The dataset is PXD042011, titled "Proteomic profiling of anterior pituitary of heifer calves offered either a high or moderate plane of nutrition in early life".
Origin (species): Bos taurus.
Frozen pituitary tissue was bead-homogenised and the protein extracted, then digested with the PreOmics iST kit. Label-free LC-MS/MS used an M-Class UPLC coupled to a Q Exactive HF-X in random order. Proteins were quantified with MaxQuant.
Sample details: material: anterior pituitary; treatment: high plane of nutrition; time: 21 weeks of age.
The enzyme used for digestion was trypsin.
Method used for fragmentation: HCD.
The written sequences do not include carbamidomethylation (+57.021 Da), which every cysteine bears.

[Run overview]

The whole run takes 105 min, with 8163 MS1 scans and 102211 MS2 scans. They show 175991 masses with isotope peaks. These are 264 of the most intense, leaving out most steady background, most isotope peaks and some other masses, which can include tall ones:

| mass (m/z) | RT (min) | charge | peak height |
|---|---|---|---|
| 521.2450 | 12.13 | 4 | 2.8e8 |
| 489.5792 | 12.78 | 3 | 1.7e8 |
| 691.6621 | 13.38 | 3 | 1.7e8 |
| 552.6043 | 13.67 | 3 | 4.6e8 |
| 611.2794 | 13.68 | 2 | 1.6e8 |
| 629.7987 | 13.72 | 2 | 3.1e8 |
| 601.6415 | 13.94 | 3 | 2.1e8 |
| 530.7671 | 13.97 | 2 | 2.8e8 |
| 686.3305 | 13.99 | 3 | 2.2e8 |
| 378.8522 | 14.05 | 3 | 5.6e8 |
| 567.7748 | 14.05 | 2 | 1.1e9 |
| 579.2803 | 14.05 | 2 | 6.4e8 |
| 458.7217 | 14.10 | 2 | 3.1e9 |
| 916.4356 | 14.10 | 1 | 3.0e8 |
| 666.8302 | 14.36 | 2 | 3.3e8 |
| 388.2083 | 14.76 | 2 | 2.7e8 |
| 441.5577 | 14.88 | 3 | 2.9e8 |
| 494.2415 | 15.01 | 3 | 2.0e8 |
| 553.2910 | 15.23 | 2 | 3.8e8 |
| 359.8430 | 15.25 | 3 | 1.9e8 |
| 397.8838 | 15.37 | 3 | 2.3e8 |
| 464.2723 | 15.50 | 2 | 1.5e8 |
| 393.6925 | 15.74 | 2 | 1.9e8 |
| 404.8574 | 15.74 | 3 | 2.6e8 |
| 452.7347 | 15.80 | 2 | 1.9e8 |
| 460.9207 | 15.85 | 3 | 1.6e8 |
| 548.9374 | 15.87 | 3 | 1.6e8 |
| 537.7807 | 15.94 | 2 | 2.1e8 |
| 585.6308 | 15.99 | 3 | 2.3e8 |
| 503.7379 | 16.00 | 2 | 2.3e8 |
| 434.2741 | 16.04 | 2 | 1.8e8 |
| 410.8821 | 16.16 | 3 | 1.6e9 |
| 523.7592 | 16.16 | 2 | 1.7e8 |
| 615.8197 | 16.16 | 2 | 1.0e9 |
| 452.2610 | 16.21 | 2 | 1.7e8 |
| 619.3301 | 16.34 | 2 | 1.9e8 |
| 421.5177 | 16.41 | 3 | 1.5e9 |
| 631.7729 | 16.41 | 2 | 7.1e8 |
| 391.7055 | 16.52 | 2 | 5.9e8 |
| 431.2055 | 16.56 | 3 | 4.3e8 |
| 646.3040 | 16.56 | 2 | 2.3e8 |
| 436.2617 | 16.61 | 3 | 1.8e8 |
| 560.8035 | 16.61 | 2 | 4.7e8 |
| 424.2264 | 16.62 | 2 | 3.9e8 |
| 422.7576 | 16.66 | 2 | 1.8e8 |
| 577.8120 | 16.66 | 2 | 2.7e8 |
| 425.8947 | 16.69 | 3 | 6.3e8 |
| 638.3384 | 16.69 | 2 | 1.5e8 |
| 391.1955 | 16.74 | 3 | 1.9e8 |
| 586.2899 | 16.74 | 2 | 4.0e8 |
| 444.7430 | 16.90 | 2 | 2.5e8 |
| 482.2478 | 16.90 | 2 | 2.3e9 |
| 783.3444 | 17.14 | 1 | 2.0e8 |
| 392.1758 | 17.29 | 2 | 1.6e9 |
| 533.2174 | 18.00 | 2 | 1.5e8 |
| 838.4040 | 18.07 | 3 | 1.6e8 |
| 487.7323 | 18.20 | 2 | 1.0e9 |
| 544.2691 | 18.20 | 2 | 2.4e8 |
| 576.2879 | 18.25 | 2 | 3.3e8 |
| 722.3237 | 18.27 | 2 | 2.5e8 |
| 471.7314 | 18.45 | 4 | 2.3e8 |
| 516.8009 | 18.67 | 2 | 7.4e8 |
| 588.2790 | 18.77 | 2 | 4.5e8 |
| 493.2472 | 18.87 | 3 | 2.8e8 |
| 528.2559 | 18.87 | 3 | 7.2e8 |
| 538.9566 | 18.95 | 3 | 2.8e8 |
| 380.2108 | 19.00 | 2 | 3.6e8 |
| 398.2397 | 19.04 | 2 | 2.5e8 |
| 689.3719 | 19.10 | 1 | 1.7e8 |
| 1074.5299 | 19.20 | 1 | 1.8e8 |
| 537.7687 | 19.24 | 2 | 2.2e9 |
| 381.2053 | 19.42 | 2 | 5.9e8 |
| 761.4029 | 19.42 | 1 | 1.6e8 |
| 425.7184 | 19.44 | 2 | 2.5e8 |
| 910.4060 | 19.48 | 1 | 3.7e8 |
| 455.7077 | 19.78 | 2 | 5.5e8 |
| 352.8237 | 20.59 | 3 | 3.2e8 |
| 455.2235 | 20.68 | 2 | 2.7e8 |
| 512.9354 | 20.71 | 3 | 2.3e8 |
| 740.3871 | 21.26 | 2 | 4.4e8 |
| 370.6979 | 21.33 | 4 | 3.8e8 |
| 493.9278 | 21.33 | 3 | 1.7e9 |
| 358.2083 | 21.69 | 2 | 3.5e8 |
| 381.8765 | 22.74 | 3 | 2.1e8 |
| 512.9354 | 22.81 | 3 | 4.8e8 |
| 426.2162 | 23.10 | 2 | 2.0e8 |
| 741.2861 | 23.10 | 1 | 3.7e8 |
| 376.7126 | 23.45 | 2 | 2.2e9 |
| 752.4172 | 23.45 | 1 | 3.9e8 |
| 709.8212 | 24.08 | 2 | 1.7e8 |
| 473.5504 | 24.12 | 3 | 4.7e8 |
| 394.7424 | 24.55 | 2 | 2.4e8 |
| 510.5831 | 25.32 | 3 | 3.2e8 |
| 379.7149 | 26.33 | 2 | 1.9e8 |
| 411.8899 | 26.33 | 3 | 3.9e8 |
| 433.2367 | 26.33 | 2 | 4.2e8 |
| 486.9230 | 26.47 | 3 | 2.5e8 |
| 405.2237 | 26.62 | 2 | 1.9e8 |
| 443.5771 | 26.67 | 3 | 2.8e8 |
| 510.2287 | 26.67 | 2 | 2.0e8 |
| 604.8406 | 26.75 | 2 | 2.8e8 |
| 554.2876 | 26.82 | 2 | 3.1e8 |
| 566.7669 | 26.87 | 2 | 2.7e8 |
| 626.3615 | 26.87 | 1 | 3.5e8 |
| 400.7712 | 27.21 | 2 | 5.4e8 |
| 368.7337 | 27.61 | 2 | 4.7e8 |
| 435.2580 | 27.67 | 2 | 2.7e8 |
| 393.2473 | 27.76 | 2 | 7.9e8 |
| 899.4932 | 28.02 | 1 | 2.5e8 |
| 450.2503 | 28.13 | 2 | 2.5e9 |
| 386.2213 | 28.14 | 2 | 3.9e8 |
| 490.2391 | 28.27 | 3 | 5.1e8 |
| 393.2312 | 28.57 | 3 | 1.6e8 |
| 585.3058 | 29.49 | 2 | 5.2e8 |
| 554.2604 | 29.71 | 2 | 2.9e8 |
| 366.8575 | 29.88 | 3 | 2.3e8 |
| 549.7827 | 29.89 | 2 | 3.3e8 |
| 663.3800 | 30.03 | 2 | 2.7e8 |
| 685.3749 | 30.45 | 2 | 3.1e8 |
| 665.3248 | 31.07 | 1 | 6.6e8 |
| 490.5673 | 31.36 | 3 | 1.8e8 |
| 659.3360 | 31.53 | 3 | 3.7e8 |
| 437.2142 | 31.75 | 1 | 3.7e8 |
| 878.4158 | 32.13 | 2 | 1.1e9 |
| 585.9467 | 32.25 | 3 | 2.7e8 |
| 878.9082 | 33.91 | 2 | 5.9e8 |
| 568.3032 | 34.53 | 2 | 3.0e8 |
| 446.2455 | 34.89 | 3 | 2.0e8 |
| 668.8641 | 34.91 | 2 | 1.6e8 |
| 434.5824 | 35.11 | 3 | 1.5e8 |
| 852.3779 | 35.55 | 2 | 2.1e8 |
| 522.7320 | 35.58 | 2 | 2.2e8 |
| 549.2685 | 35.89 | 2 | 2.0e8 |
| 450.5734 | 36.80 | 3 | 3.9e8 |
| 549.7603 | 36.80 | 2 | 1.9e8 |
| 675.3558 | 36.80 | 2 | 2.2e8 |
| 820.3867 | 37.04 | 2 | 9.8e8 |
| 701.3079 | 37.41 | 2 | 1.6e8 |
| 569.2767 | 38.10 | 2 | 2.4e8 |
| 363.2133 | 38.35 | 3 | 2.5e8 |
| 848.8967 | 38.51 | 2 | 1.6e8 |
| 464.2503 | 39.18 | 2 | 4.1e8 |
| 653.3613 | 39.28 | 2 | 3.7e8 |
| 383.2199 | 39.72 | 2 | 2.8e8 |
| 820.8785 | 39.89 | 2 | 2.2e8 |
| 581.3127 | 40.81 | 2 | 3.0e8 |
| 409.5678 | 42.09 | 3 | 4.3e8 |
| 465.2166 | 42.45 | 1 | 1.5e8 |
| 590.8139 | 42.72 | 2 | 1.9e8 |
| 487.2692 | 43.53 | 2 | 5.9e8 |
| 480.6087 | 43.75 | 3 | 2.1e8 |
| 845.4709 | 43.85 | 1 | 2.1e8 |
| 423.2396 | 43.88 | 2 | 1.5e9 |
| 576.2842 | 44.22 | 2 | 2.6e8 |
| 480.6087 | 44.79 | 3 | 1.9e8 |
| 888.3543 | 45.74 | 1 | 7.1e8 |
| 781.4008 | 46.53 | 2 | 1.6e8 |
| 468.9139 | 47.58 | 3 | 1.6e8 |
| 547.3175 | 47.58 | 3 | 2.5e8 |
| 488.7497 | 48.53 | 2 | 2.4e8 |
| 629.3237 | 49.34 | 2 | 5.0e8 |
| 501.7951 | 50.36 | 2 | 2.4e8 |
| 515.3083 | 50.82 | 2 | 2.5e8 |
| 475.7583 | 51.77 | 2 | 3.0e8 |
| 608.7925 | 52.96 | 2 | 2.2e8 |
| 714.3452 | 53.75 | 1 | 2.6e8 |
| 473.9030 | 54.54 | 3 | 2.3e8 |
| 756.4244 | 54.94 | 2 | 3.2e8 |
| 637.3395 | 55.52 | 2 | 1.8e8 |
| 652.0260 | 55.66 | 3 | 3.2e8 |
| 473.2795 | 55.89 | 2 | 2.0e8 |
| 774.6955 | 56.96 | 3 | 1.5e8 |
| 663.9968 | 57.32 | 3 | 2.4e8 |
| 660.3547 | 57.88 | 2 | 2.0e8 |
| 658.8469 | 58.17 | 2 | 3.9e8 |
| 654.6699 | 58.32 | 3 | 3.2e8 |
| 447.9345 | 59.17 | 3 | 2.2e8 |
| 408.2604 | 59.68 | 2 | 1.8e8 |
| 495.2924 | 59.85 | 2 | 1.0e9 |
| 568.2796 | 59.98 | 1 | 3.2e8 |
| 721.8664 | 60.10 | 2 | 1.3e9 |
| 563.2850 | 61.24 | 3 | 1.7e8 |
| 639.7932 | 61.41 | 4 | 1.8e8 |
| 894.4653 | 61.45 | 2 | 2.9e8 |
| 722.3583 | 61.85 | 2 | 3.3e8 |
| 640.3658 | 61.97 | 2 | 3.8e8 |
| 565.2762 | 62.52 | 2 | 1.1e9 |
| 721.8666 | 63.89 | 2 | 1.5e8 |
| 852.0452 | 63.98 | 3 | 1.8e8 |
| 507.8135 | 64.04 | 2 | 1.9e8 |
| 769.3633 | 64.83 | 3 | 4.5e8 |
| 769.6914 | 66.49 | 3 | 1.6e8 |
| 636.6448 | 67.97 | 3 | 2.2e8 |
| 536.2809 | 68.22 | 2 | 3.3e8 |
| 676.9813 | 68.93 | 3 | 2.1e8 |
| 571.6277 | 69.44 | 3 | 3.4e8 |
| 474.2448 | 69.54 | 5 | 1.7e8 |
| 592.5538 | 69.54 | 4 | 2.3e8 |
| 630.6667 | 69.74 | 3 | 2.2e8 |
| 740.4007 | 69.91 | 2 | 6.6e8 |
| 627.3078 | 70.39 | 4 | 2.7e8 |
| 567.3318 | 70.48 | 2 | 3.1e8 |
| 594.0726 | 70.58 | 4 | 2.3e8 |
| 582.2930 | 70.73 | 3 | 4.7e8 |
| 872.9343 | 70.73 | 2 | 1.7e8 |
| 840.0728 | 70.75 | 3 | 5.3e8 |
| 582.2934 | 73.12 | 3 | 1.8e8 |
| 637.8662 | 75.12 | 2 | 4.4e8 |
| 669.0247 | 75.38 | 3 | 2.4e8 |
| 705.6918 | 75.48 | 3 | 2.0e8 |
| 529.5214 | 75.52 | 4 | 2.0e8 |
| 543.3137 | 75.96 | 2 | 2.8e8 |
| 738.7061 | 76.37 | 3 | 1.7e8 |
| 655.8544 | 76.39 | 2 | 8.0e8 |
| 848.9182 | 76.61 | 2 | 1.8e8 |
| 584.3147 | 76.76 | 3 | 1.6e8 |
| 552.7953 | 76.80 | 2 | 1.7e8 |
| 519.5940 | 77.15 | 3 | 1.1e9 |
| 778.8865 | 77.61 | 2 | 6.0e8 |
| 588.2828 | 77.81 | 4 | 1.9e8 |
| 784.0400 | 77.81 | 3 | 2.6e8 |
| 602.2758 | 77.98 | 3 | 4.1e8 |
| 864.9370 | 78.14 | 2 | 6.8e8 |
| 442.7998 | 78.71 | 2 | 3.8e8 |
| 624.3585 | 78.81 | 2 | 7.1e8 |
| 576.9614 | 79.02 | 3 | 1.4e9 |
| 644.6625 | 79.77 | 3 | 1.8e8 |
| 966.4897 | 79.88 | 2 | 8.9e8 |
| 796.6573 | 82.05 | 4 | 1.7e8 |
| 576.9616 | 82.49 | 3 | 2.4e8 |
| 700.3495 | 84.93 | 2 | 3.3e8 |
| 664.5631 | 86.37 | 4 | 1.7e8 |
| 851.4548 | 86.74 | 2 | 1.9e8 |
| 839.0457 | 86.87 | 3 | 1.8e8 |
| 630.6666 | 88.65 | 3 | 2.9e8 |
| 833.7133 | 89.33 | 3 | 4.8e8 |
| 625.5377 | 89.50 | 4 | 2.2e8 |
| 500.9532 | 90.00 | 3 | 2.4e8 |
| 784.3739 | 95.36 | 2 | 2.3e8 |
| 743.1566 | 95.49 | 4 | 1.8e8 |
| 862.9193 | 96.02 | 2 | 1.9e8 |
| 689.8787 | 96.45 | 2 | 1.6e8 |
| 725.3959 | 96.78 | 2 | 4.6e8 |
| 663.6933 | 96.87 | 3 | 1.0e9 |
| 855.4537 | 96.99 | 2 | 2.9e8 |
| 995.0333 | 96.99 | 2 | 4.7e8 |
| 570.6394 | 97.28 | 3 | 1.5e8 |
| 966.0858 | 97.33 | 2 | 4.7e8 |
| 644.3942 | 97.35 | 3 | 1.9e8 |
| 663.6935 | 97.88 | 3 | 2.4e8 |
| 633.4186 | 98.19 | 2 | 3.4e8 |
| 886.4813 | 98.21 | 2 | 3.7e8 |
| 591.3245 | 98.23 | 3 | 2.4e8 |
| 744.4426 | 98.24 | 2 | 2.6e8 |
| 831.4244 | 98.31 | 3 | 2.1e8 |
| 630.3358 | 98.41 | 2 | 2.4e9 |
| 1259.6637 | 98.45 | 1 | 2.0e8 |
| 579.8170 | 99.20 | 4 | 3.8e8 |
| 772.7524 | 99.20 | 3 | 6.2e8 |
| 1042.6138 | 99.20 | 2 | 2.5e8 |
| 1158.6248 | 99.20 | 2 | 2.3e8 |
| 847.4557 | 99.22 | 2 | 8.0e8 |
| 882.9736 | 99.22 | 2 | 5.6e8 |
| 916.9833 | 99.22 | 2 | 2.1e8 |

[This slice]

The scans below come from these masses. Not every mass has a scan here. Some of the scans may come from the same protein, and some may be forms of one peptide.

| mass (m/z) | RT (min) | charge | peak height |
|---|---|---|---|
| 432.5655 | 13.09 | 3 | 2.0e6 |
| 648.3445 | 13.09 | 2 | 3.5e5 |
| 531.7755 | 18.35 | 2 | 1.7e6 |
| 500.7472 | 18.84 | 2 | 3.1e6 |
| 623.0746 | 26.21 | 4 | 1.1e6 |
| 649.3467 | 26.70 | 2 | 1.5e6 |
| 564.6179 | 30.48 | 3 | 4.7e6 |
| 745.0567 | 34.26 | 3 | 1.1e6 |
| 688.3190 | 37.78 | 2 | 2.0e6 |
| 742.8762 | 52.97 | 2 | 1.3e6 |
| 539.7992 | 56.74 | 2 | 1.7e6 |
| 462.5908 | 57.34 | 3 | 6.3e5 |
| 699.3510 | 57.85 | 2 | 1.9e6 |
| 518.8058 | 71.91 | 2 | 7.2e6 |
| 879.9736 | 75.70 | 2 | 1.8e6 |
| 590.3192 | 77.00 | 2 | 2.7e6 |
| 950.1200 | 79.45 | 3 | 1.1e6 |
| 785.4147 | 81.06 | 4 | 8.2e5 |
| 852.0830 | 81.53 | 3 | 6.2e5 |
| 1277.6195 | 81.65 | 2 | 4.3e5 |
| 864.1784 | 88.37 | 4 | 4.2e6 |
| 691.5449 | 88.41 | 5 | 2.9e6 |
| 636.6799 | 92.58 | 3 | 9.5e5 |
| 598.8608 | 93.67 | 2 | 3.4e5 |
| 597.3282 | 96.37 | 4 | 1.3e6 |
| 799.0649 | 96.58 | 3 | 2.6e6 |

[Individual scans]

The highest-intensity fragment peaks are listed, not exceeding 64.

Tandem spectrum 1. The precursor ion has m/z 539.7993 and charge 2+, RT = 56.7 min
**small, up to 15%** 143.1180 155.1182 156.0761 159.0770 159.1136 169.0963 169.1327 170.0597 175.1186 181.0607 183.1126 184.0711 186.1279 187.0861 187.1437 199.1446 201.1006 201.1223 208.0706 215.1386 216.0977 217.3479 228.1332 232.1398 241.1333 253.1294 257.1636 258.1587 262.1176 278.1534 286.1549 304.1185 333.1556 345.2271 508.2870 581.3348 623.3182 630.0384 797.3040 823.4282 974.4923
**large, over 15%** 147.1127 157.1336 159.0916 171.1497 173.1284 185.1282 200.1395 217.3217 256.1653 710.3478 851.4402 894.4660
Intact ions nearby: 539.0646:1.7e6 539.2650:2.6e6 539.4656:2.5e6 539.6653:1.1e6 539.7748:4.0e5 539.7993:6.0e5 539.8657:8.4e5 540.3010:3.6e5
Peak labels:
- 175.1186: y1 +R
- 232.1398: y2 +G
- 345.2271: y3 +I
- 508.2870: y4 +Y
- 623.3182: y5 +D
- 710.3478: y6 +S
- 823.4282: y7 +I
- 894.4660: y8 +A
- 185.1282: b2 +AI
- 256.1653: b3 +A
- 157.1336: a2
Likeliest peptide: AIAISDYIGR - almost certain

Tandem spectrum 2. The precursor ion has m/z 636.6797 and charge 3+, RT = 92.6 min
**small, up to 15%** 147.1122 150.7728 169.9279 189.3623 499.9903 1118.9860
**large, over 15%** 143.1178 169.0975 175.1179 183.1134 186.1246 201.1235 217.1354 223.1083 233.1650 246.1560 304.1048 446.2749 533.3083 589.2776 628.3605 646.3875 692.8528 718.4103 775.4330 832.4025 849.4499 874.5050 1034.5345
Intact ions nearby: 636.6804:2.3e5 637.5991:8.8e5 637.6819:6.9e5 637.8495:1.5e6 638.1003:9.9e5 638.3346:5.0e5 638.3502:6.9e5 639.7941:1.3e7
Peak labels:
- 175.1179: y1 +R
- 246.1560: y2 +A
- 446.2749: y4 +SL
- 533.3083: y5 +S
- 646.3875: y6 +L
- 775.4330: y7 +E
- 874.5050: y8 +V
- 718.4103: b6
- 849.4499: b7 +M
- 1034.5345: b9 +AN
- 183.1134: internal-LS-H2O
- 201.1235: internal-LS
Likeliest peptide: KLEFLSMANVELSSLAR - almost certain

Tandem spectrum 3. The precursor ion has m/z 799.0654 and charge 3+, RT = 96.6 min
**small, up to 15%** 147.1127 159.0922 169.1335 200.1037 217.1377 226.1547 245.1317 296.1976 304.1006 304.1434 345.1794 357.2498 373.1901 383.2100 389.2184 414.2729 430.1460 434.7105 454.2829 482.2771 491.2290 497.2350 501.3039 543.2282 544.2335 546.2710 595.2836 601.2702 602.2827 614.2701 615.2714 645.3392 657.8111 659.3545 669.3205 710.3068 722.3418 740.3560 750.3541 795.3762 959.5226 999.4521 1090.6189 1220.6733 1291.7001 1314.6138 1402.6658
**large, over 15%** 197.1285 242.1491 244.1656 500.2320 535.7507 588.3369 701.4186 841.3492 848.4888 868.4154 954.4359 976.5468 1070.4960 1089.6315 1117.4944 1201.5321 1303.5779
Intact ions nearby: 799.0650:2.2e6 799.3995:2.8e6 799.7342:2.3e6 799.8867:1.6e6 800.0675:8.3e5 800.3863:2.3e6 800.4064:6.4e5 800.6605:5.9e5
Peak labels: nothing assigned
Likeliest peptide: not identified
Several fragments fit a peptide of similar m/z: VPVWYIMDEFGSR/2 at m/z 799.89, with b2 197.1285, b3 296.1976, b4 482.2771, y5 595.2836, b5 645.3392, y6 710.3068, y7 841.3492, y8 954.4359, y9 1117.4944, y10 1303.5779

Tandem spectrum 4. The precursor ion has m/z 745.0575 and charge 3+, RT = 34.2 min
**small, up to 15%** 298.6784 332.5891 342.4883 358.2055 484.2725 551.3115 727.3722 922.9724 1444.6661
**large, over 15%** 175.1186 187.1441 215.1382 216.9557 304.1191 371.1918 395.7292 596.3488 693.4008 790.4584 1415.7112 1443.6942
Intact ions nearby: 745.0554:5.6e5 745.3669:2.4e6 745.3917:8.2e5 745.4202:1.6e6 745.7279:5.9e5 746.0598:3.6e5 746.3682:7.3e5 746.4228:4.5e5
Peak labels:
- 175.1186: y1 +R
- 596.3488: y6
- 298.6784: y6^2+
- 693.4008: y7 +P
- 790.4584: y8 +P
- 395.7292: y8^2+
- 922.9724: y19^2+
- 215.1382: b2 +TL
- 1443.6942: b15
- 371.1918: b4-H2O
- 187.1441: a2
- 1415.7112: a15
Likeliest peptide: TLSSPSSRPSGEASVPPPPAVGR - highly likely

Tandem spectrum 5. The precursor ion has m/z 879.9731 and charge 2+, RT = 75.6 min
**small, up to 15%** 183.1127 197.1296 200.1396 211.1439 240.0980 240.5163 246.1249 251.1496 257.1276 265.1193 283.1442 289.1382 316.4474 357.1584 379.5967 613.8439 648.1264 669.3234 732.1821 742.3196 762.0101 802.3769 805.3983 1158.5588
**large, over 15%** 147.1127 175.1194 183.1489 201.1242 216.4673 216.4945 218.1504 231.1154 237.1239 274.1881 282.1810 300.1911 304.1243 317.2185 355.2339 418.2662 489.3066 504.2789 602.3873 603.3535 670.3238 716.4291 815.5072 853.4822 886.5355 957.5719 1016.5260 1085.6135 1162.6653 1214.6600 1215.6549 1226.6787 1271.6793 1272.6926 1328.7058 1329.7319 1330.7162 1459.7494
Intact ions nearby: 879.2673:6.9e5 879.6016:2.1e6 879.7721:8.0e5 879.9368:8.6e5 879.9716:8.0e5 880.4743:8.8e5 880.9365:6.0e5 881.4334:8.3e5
Peak labels:
- 147.1127: y1 +K
- 218.1504: y2 +A
- 317.2185: y3 +V
- 418.2662: y4 +T
- 489.3066: y5 +A
- 602.3873: y6 +L
- 815.5072: y8 +NV
- 886.5355: y9 +A
- 957.5719: y10 +A
- 1214.6600: y12 +EQ
- 1271.6793: y13 +G
- 1328.7058: y14 +G
- 1459.7494: y15 +M
- 201.1242: b2 +IS
- 300.1911: b3 +V
- 802.3769: b8
- 200.1396: y2-H2O
- 183.1127: b2-H2O
- 282.1810: b3-H2O
- 231.1154: internal-VM
- 1215.6549: y12 isotope
- 1272.6926: y13 isotope
Likeliest peptide: ISVMGGEQAANVLATVAK - almost certain

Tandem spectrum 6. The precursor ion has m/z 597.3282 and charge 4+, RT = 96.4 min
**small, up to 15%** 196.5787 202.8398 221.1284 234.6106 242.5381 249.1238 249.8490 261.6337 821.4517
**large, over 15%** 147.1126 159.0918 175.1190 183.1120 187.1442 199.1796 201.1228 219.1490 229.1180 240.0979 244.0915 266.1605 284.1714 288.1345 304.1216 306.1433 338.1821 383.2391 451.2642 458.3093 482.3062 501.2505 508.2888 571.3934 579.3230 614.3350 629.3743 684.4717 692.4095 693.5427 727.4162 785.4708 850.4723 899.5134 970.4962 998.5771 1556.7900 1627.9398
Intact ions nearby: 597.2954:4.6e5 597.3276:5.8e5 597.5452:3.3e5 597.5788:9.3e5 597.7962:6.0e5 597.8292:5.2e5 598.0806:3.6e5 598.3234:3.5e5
Peak labels:
- 147.1126: y1 +K
- 284.1714: y2 +H
- 383.2391: y3 +V
- 482.3062: y4 +V
- 629.3743: y5 +F
- 785.4708: y7 +GV
- 899.5134: y8 +N
- 998.5771: y9 +V
- 201.1228: b2 +IS
- 338.1821: b3 +H
- 451.2642: b4 +L
- 614.3350: b5 +Y
- 727.4162: b6 +L
- 970.4962: b8 +QD
- 266.1605: y2-H2O
- 821.4517: y15-H2O^2+
- 183.1120: b2-H2O
- 221.1284: internal-TF-CO
- 229.1180: internal-DL
- 244.0915: internal-QD
- 249.1238: internal-TF
- 288.1345: internal-GTF-H2O
- 306.1433: internal-GTF
Likeliest peptide: ISHLYLQDLGTFVNGVFVVHK - almost certain

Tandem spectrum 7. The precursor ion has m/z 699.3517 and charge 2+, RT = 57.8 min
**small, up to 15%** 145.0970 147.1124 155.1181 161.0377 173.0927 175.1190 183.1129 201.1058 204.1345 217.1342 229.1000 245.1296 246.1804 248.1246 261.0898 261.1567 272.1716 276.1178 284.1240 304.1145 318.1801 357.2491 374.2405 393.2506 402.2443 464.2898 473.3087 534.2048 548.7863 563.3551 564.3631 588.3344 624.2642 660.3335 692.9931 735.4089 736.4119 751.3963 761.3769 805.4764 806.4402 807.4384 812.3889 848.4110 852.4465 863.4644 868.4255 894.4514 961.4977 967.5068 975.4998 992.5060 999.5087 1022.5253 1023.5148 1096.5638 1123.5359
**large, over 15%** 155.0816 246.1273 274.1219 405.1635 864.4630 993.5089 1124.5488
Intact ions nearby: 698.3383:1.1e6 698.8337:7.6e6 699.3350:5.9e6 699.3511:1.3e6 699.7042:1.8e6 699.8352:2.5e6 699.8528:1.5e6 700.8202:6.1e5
Peak labels:
- 147.1124: y1 +K
- 204.1345: y2 +G
- 261.1567: y3 +G
- 374.2405: y4 +I
- 473.3087: y5 +V
- 588.3344: y6 +D
- 751.3963: y7 +Y
- 852.4465: y8 +T
- 999.5087: y9 +F
- 1096.5638: y10 +P
- 548.7863: y10^2+
- 173.0927: b2 +AT
- 155.0816: b2-H2O
- 284.1240: b3-H2O
- 145.0970: a2
Likeliest peptide: ATEPFTYDVIGGK - almost certain
Probably mixed in: CLMEGAGDVAFVK/2 at m/z 698.83, with y2 246.1804, b2 274.1219, y3 393.2506, b3 405.1635, y4 464.2898, b4 534.2048, y5 563.3551, y8 806.4402, y9 863.4644, y10 992.5060

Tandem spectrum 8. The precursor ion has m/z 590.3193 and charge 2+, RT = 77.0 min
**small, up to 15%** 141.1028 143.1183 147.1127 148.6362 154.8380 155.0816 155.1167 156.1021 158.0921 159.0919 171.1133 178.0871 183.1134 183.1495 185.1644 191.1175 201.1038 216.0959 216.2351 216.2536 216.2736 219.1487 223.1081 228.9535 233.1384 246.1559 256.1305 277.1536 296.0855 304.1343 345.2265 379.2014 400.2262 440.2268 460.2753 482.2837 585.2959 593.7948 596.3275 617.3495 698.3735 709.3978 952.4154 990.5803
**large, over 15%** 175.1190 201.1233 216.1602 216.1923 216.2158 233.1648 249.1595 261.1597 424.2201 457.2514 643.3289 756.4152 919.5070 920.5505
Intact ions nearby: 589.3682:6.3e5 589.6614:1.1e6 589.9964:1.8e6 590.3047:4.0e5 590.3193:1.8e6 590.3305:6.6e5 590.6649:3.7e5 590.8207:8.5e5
Peak labels:
- 175.1190: y1 +R
- 246.1559: y2 +A
- 457.2514: y4 +PN
- 643.3289: y5 +W
- 756.4152: y6 +L
- 261.1597: b2 +FL
- 424.2201: b3 +Y
- 158.0921: y1-NH3
- 440.2268: y4-NH3
- 233.1648: a2
- 249.1595: internal-LY-CO
- 277.1536: internal-LY
- 159.0919: imm(W)
Likeliest peptide: FLYLWPNAR - almost certain
Probably mixed in: LFGPTNFAPIINHVAR/3 at m/z 589.66, with y3 345.2265, y4 482.2837, y5 596.3275, y9 990.5803

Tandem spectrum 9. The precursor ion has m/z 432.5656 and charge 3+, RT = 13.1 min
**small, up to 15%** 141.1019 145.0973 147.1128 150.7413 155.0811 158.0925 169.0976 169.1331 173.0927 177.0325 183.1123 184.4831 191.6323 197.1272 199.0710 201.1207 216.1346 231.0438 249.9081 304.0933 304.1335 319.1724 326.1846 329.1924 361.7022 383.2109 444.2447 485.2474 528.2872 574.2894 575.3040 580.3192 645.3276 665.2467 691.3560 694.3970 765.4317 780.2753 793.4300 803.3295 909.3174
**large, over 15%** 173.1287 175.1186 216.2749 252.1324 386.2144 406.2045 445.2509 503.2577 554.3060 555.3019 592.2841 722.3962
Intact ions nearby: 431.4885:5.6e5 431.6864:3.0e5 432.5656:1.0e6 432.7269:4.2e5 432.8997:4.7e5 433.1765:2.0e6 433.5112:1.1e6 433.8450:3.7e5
Peak labels:
- 175.1186: y1 +R
- 319.1724: y3 +SG
- 406.2045: y4 +S
- 503.2577: y5 +P
- 252.1324: y5^2+
- 574.2894: y6 +A
- 645.3276: y7 +A
- 554.3060: b6
- 326.1846: b7^2+ +P
- 722.3962: b8 +A
- 361.7022: b8^2+
- 793.4300: b9 +A
- 158.0925: y1-NH3
- 485.2474: y5-H2O
- 694.3970: a8
- 765.4317: a9
- 141.1019: internal-PA-CO
- 155.0811: internal-GP
- 169.0976: internal-PA
- 169.1331: internal-PV-CO
- 197.1272: internal-PV
Likeliest peptide: SRPVGGPAAPSSGR - almost certain

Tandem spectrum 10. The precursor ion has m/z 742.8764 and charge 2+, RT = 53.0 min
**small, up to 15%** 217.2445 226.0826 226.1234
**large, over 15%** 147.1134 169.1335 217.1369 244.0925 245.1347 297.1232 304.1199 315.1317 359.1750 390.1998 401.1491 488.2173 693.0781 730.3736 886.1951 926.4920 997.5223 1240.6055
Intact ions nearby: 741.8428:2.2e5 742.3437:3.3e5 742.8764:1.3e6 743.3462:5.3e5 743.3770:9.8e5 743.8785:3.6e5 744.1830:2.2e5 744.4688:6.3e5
Peak labels:
- 147.1134: y1 +K
- 730.3736: y6
- 926.4920: y8 +PV
- 997.5223: y9 +A
- 1240.6055: y11 +NE
- 245.1347: b2 +LM
- 359.1750: b3 +N
- 488.2173: b4 +E
- 217.1369: a2
- 226.0826: internal-NE-H2O
- 244.0925: internal-NE
- 315.1317: internal-NEA
Likeliest peptide: LMNEAPVYAVYSK - almost certain

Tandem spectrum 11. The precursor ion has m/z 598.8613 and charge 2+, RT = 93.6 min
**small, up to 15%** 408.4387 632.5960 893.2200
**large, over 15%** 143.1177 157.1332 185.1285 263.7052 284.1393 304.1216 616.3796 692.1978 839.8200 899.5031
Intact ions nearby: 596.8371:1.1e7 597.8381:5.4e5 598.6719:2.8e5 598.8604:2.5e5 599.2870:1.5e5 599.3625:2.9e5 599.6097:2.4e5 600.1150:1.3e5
Peak labels:
- 616.3796: y5
- 899.5031: y7 +PW
- 185.1285: b2 +AL
- 157.1332: a2
Likeliest peptide: ALLPWLLSQR - highly likely

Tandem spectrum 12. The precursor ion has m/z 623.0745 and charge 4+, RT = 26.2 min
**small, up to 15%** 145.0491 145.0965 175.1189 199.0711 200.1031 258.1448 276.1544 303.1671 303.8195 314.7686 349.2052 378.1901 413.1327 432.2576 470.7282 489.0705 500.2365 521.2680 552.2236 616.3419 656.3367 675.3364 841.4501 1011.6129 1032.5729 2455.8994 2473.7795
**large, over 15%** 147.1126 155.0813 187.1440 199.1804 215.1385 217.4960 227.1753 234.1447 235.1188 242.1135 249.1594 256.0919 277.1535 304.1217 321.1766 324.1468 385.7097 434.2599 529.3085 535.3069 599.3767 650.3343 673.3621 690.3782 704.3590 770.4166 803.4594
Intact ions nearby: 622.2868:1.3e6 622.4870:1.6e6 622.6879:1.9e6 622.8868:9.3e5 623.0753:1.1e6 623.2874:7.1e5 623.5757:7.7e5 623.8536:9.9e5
Peak labels:
- 175.1189: y1 +R
- 432.2576: y4 +SLG
- 529.3085: y5 +P
- 616.3419: y6 +S
- 673.3621: y7 +G
- 770.4166: y8 +P
- 385.7097: y8^2+
- 841.4501: y9 +A
- 235.1188: b2 +HP
- 500.2365: b5 +GAH
- 521.2680: b10^2+
- 656.3367: y7-NH3
- 242.1135: internal-PGS
- 258.1448: internal-SLG
Likeliest peptide: HPGAHQVSNLHGNVVTAPGSPSLGR - highly likely

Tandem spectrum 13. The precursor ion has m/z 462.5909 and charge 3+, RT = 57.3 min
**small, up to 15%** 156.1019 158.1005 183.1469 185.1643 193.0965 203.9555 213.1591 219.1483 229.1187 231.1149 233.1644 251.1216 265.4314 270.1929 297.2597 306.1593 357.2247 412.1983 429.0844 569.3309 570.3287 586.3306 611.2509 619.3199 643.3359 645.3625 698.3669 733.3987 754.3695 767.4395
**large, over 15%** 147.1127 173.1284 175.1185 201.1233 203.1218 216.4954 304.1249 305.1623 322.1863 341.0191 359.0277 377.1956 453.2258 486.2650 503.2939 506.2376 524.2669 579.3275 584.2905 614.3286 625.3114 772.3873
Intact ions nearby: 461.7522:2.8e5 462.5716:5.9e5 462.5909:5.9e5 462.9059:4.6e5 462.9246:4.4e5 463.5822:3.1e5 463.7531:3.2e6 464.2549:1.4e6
Peak labels:
- 175.1185: y1 +R
- 306.1593: y2 +M
- 377.1956: y3 +A
- 506.2376: y4 +E
- 619.3199: y5 +L
- 579.3275: y10^2+
- 229.1187: b2 +DI
- 767.4395: b7
- 201.1233: a2
Likeliest peptide: DILRAPTLEAMR - almost certain
Probably mixed in: RISEQFTAMFR/3 at m/z 462.57, with b2 270.1929, y2 322.1863, b3 357.2247, y3 453.2258, b4 486.2650, y4 524.2669, b5 614.3286, y5 625.3114

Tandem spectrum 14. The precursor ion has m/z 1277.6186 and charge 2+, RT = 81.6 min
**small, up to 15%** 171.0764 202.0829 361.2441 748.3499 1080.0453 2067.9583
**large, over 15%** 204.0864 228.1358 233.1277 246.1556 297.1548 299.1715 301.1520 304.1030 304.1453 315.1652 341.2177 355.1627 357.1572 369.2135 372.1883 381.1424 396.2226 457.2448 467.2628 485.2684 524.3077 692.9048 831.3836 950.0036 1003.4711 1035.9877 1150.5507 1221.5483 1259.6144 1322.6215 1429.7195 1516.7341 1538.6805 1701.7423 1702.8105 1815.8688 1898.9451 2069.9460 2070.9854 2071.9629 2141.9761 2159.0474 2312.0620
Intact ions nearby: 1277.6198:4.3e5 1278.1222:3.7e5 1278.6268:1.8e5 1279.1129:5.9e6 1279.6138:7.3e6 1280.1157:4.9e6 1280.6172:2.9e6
Peak labels:
- 361.2441: y3 +LTK
- 524.3077: y4 +Y
- 1003.4711: y8
- 1150.5507: y9 +F
- 1322.6215: y11 +TA
- 1538.6805: y13 +SE
- 1701.7423: y14 +Y
- 2069.9460: y18
- 228.1358: b2 +IN
- 315.1652: b3 +S
- 485.2684: b5 +VA
- 297.1548: b3-H2O
- 396.2226: b4-H2O
- 467.2628: b5-H2O
- 301.1520: internal-NSV
- 369.2135: internal-PGTI
- 372.1883: internal-NSVA
Likeliest peptide: INSVAPGTIYSETAFSNYDYLTK - highly likely

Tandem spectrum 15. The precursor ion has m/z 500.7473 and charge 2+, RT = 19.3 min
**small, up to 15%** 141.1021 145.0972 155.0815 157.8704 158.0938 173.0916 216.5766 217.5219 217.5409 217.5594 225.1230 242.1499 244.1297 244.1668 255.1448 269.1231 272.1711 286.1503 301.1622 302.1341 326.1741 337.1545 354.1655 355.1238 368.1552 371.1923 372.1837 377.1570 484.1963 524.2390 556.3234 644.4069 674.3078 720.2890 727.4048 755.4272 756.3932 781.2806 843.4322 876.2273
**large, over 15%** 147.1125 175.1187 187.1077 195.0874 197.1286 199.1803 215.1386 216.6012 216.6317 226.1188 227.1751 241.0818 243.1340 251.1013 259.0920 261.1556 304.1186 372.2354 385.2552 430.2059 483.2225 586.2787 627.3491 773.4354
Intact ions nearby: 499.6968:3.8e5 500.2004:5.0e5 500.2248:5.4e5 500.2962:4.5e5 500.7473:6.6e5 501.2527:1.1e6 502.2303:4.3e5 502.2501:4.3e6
Peak labels:
- 175.1187: y1 +R
- 272.1711: y2 +P
- 586.2787: y5 +PGC
- 173.0916: b2 +TA
- 302.1341: b3 +E
- 158.0938: y1-NH3
- 255.1448: y2-NH3
- 155.0815: b2-H2O
- 145.0972: a2
Likeliest peptide: TAEIPGCPR - highly likely

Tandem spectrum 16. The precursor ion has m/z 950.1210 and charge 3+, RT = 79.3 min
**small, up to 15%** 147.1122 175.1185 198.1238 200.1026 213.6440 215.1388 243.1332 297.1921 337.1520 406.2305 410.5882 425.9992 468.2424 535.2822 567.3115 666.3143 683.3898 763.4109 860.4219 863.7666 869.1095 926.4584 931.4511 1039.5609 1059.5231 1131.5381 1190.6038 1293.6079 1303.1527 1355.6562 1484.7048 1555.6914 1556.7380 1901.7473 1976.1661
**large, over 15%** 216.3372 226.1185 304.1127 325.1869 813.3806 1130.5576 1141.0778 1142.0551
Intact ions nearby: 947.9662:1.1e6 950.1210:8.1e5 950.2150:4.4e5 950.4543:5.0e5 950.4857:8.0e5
Peak labels:
- 147.1122: y1 +K
- 406.2305: y4 +TSA
- 535.2822: y5 +E
- 666.3143: y6 +M
- 813.3806: y7 +F
- 926.4584: y8 +L
- 1039.5609: y9 +L
- 1355.6562: y12 +DNS
- 1484.7048: y13 +E
- 860.4219: b7
- 931.4511: b8 +A
- 1059.5231: b9 +Q
- 1130.5576: b10 +A
- 1293.6079: b11 +Y
Likeliest peptide: RAVEFQEAQAYAEDNSLLFMETSAK - almost certain

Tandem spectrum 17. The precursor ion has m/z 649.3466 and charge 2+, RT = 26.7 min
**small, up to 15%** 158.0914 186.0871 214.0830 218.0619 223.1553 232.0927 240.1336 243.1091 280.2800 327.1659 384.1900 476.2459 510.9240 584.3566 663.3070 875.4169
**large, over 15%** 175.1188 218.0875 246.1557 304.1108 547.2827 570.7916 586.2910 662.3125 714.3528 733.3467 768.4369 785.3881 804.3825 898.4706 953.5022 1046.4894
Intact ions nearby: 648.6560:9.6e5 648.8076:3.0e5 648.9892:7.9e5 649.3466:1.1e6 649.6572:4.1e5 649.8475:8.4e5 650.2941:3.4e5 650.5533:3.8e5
Peak labels:
- 175.1188: y1 +R
- 584.3566: y5
- 768.4369: y7 +PS
- 953.5022: y9 +GQ
- 232.0927: b3 +SGS
- 714.3528: b8
- 158.0914: y1-NH3
- 214.0830: b3-H2O
- 327.1659: b4-H2O
- 384.1900: b5-H2O
Likeliest peptide: SGSLGQPSPLAQR - highly likely
Probably mixed in: TREAQQALGNAAADATEAR/3 at m/z 648.66, with y2 246.1557, y4 476.2459, y5 547.2827, b5 586.2910, y6 662.3125, y7 733.3467, b7 785.3881, y8 804.3825, y9 875.4169, b8 898.4706, y11 1046.4894

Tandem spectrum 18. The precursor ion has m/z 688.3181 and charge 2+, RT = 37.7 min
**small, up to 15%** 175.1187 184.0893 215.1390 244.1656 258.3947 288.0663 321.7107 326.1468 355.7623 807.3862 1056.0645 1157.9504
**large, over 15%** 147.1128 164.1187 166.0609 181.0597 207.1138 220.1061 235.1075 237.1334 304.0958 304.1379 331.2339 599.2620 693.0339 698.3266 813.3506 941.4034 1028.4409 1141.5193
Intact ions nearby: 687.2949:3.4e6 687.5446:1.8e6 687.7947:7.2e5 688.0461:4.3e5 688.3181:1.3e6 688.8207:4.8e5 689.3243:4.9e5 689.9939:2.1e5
Peak labels:
- 175.1187: y1 +R
- 599.2620: y4 +CTY
- 698.3266: y5 +V
- 813.3506: y6 +D
- 941.4034: y7 +Q
- 1028.4409: y8 +S
- 1141.5193: y9 +L
- 235.1075: b2 +YA
- 207.1138: a2
Likeliest peptide: YALSQDVCTYR - almost certain

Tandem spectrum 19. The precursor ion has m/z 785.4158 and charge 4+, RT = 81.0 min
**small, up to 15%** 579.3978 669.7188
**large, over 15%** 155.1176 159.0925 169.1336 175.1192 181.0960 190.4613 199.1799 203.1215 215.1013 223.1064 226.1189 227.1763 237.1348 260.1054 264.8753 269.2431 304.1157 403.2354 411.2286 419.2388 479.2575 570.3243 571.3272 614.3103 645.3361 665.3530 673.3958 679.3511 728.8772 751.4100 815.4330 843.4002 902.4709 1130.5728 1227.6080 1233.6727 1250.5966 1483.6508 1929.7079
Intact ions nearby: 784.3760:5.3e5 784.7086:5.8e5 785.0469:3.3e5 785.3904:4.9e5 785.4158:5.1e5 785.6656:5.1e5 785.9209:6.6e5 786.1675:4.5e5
Peak labels:
- 175.1192: y1 +R
- 419.2388: y3 +FP
- 645.3361: y5 +PE
- 815.4330: y7 +GL
- 902.4709: y8 +S
- 1130.5728: y10 +PM
- 1227.6080: y11 +P
- 614.3103: y11^2+
- 237.1348: b2 +VH
- 479.2575: b4 +LE
- 751.4100: b14^2+
- 571.3272: b16^3+ +PL
Likeliest peptide: VHLESLGLSRPSPQPLAEPPMSGLPEFPR - highly likely

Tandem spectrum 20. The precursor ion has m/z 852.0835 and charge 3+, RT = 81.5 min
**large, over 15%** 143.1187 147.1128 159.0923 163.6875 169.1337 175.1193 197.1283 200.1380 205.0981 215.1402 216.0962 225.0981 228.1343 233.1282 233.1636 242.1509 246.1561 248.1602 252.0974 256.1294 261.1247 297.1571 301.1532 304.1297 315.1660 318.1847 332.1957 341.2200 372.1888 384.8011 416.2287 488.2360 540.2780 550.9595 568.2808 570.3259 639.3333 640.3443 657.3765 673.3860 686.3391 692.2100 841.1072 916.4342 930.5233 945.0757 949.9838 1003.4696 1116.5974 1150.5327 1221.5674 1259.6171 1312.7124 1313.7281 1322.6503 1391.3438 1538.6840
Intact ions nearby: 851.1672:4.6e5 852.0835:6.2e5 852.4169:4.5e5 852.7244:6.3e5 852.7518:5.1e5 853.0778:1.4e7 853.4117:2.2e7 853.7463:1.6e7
The same neutral mass as scan 14, in a different charge state and at about the same time. The peaks in common include that scan's b2, b3, y8, y9 and y13.
Peak labels:
- 147.1128: y1 +K
- 248.1602: y2 +T
- 639.3333: y5 +DYL
- 916.4342: y7 +NY
- 1003.4696: y8 +S
- 1150.5327: y9 +F
- 1221.5674: y10 +A
- 1538.6840: y13 +SET
- 228.1343: b2 +IN
- 315.1660: b3 +S
- 297.1571: b3-H2O
- 200.1380: a2
- 256.1294: internal-PGT
- 372.1888: internal-NSVA
Likeliest peptide: INSVAPGTIYSETAFSNYDYLTK - almost certain

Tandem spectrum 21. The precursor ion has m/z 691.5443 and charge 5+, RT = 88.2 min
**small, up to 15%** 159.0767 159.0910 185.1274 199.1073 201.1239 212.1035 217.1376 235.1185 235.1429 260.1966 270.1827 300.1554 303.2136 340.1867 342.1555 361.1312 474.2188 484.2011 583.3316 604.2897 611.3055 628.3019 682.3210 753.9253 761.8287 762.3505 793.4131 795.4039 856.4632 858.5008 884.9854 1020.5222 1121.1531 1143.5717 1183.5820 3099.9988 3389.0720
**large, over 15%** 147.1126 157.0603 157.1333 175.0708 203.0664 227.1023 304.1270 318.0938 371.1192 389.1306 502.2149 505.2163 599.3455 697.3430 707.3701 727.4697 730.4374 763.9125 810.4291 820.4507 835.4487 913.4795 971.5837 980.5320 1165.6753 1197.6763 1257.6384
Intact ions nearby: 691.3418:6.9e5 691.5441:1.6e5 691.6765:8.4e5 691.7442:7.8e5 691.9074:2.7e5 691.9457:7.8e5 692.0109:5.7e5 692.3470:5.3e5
Peak labels:
- 147.1126: y1 +K
- 260.1966: y2 +L
- 730.4374: y6
- 971.5837: y8 +QI
- 1165.6753: y10 +PP
- 753.9253: y13^2+ +GFH
- 835.4487: y14^2+ +Y
- 884.9854: y15^2+ +V
- 235.1185: b2 +HP
- 761.8287: b13^2+
Likeliest peptide: HPPEDGKPNYLNCYVYGFHPPQIEIDLLK - highly likely

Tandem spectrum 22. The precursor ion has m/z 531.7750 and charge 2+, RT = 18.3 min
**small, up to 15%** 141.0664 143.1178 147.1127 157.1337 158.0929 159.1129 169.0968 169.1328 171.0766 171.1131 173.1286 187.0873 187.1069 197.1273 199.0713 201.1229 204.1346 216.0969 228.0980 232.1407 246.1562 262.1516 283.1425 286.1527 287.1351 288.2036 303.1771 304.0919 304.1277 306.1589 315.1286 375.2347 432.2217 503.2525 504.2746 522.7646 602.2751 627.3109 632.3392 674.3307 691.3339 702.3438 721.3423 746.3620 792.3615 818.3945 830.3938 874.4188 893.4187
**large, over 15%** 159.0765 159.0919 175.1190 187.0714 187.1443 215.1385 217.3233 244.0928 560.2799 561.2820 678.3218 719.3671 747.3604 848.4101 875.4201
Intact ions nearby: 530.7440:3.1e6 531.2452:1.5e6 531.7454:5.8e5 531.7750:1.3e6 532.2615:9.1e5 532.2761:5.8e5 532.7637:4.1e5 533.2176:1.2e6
Peak labels:
- 175.1190: y1 +R
- 262.1516: y2 +S
- 375.2347: y3 +L
- 504.2746: y4 +E
- 632.3392: y5 +Q
- 719.3671: y6 +S
- 848.4101: y7 +E
- 215.1385: b2 +TL
- 158.0929: y1-NH3
- 702.3438: y6-NH3
- 830.3938: y7-H2O
- 197.1273: b2-H2O
- 187.1443: a2
- 522.7646: parent-H2O^2+
Likeliest peptide: TLESQELSR - almost certain
Probably mixed in: DAGAWGAEQR/2 at m/z 530.74, with b2 187.0714, b3 244.0928, y2 303.1771, b4 315.1286, y3 432.2217, y5 560.2799, y6 746.3620, y8 874.4188

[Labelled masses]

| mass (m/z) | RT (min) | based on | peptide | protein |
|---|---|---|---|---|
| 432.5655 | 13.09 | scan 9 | SRPVGGPAAPSSGR | TNS1 |
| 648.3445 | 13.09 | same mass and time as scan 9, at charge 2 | SRPVGGPAAPSSGR | TNS1 |
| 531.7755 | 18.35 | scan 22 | TLESQELSR | ATXN2L |
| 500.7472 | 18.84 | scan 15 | TAEIPGCPR | TSHB |
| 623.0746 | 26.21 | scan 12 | HPGAHQVSNLHGNVVTAPGSPSLGR | TNS1 |
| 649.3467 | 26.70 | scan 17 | SGSLGQPSPLAQR | TNS1 |
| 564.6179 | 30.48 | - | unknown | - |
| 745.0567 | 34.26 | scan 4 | TLSSPSSRPSGEASVPPPPAVGR | ATXN2L |
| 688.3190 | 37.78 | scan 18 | YALSQDVCTYR | TSHB |
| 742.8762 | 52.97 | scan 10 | LMNEAPVYAVYSK | STAM2 |
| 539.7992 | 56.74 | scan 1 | AIAISDYIGR | IFI16 |
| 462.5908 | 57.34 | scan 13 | DILRAPTLEAMR | a variant or close relative of MAPK1 |
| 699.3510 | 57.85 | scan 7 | ATEPFTYDVIGGK | IFI16 |
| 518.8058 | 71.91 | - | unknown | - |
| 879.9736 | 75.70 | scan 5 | ISVMGGEQAANVLATVAK | MCCC2 |
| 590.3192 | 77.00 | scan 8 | FLYLWPNAR | MCCC2 |
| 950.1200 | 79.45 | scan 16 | RAVEFQEAQAYAEDNSLLFMETSAK | RAB5C |
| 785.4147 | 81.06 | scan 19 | VHLESLGLSRPSPQPLAEPPMSGLPEFPR | TNS1 |
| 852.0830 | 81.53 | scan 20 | INSVAPGTIYSETAFSNYDYLTK | PECR |
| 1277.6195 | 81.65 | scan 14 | INSVAPGTIYSETAFSNYDYLTK | PECR |
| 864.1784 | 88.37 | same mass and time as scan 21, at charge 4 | HPPEDGKPNYLNCYVYGFHPPQIEIDLLK | B2M |
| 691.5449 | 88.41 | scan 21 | HPPEDGKPNYLNCYVYGFHPPQIEIDLLK | B2M |
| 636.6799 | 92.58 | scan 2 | KLEFLSMANVELSSLAR | ANP32E |
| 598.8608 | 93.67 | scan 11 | ALLPWLLSQR | TRMT2A |
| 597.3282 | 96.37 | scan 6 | ISHLYLQDLGTFVNGVFVVHK | IFI16 |
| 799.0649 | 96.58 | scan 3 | unknown | - |

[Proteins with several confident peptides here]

- Scans 1, 6 and 7: 3 peptides of Uncharacterized protein (IFI16, A0A3Q1MUY5). These scans cover residues 281-293, 325-334 and 371-391 of its 467 residues.
- Scans 4 and 22: 2 peptides of Ataxin 2 like (ATXN2L, A0A3Q1MR95). These scans cover residues 422-444 and 518-526 of its 1100 residues.
- Scans 5 and 8: 2 peptides of Methylcrotonoyl-CoA carboxylase beta chain, mitochondrial (MCCC2, E1BPP6). These scans cover residues 471-497 of its 573 residues.
- Scans 9, 12, 17 and 19: 4 peptides of Tensin-1 (TNS1, Q9GLM4). These scans cover residues 590-603, 798-826, 1266-1278 and 1397-1421 of its 1883 residues.
- Scans 15 and 18: 2 peptides of Thyrotropin subunit beta (TSHB, P01223). These scans cover residues 65-75 and 81-89 of its 138 residues.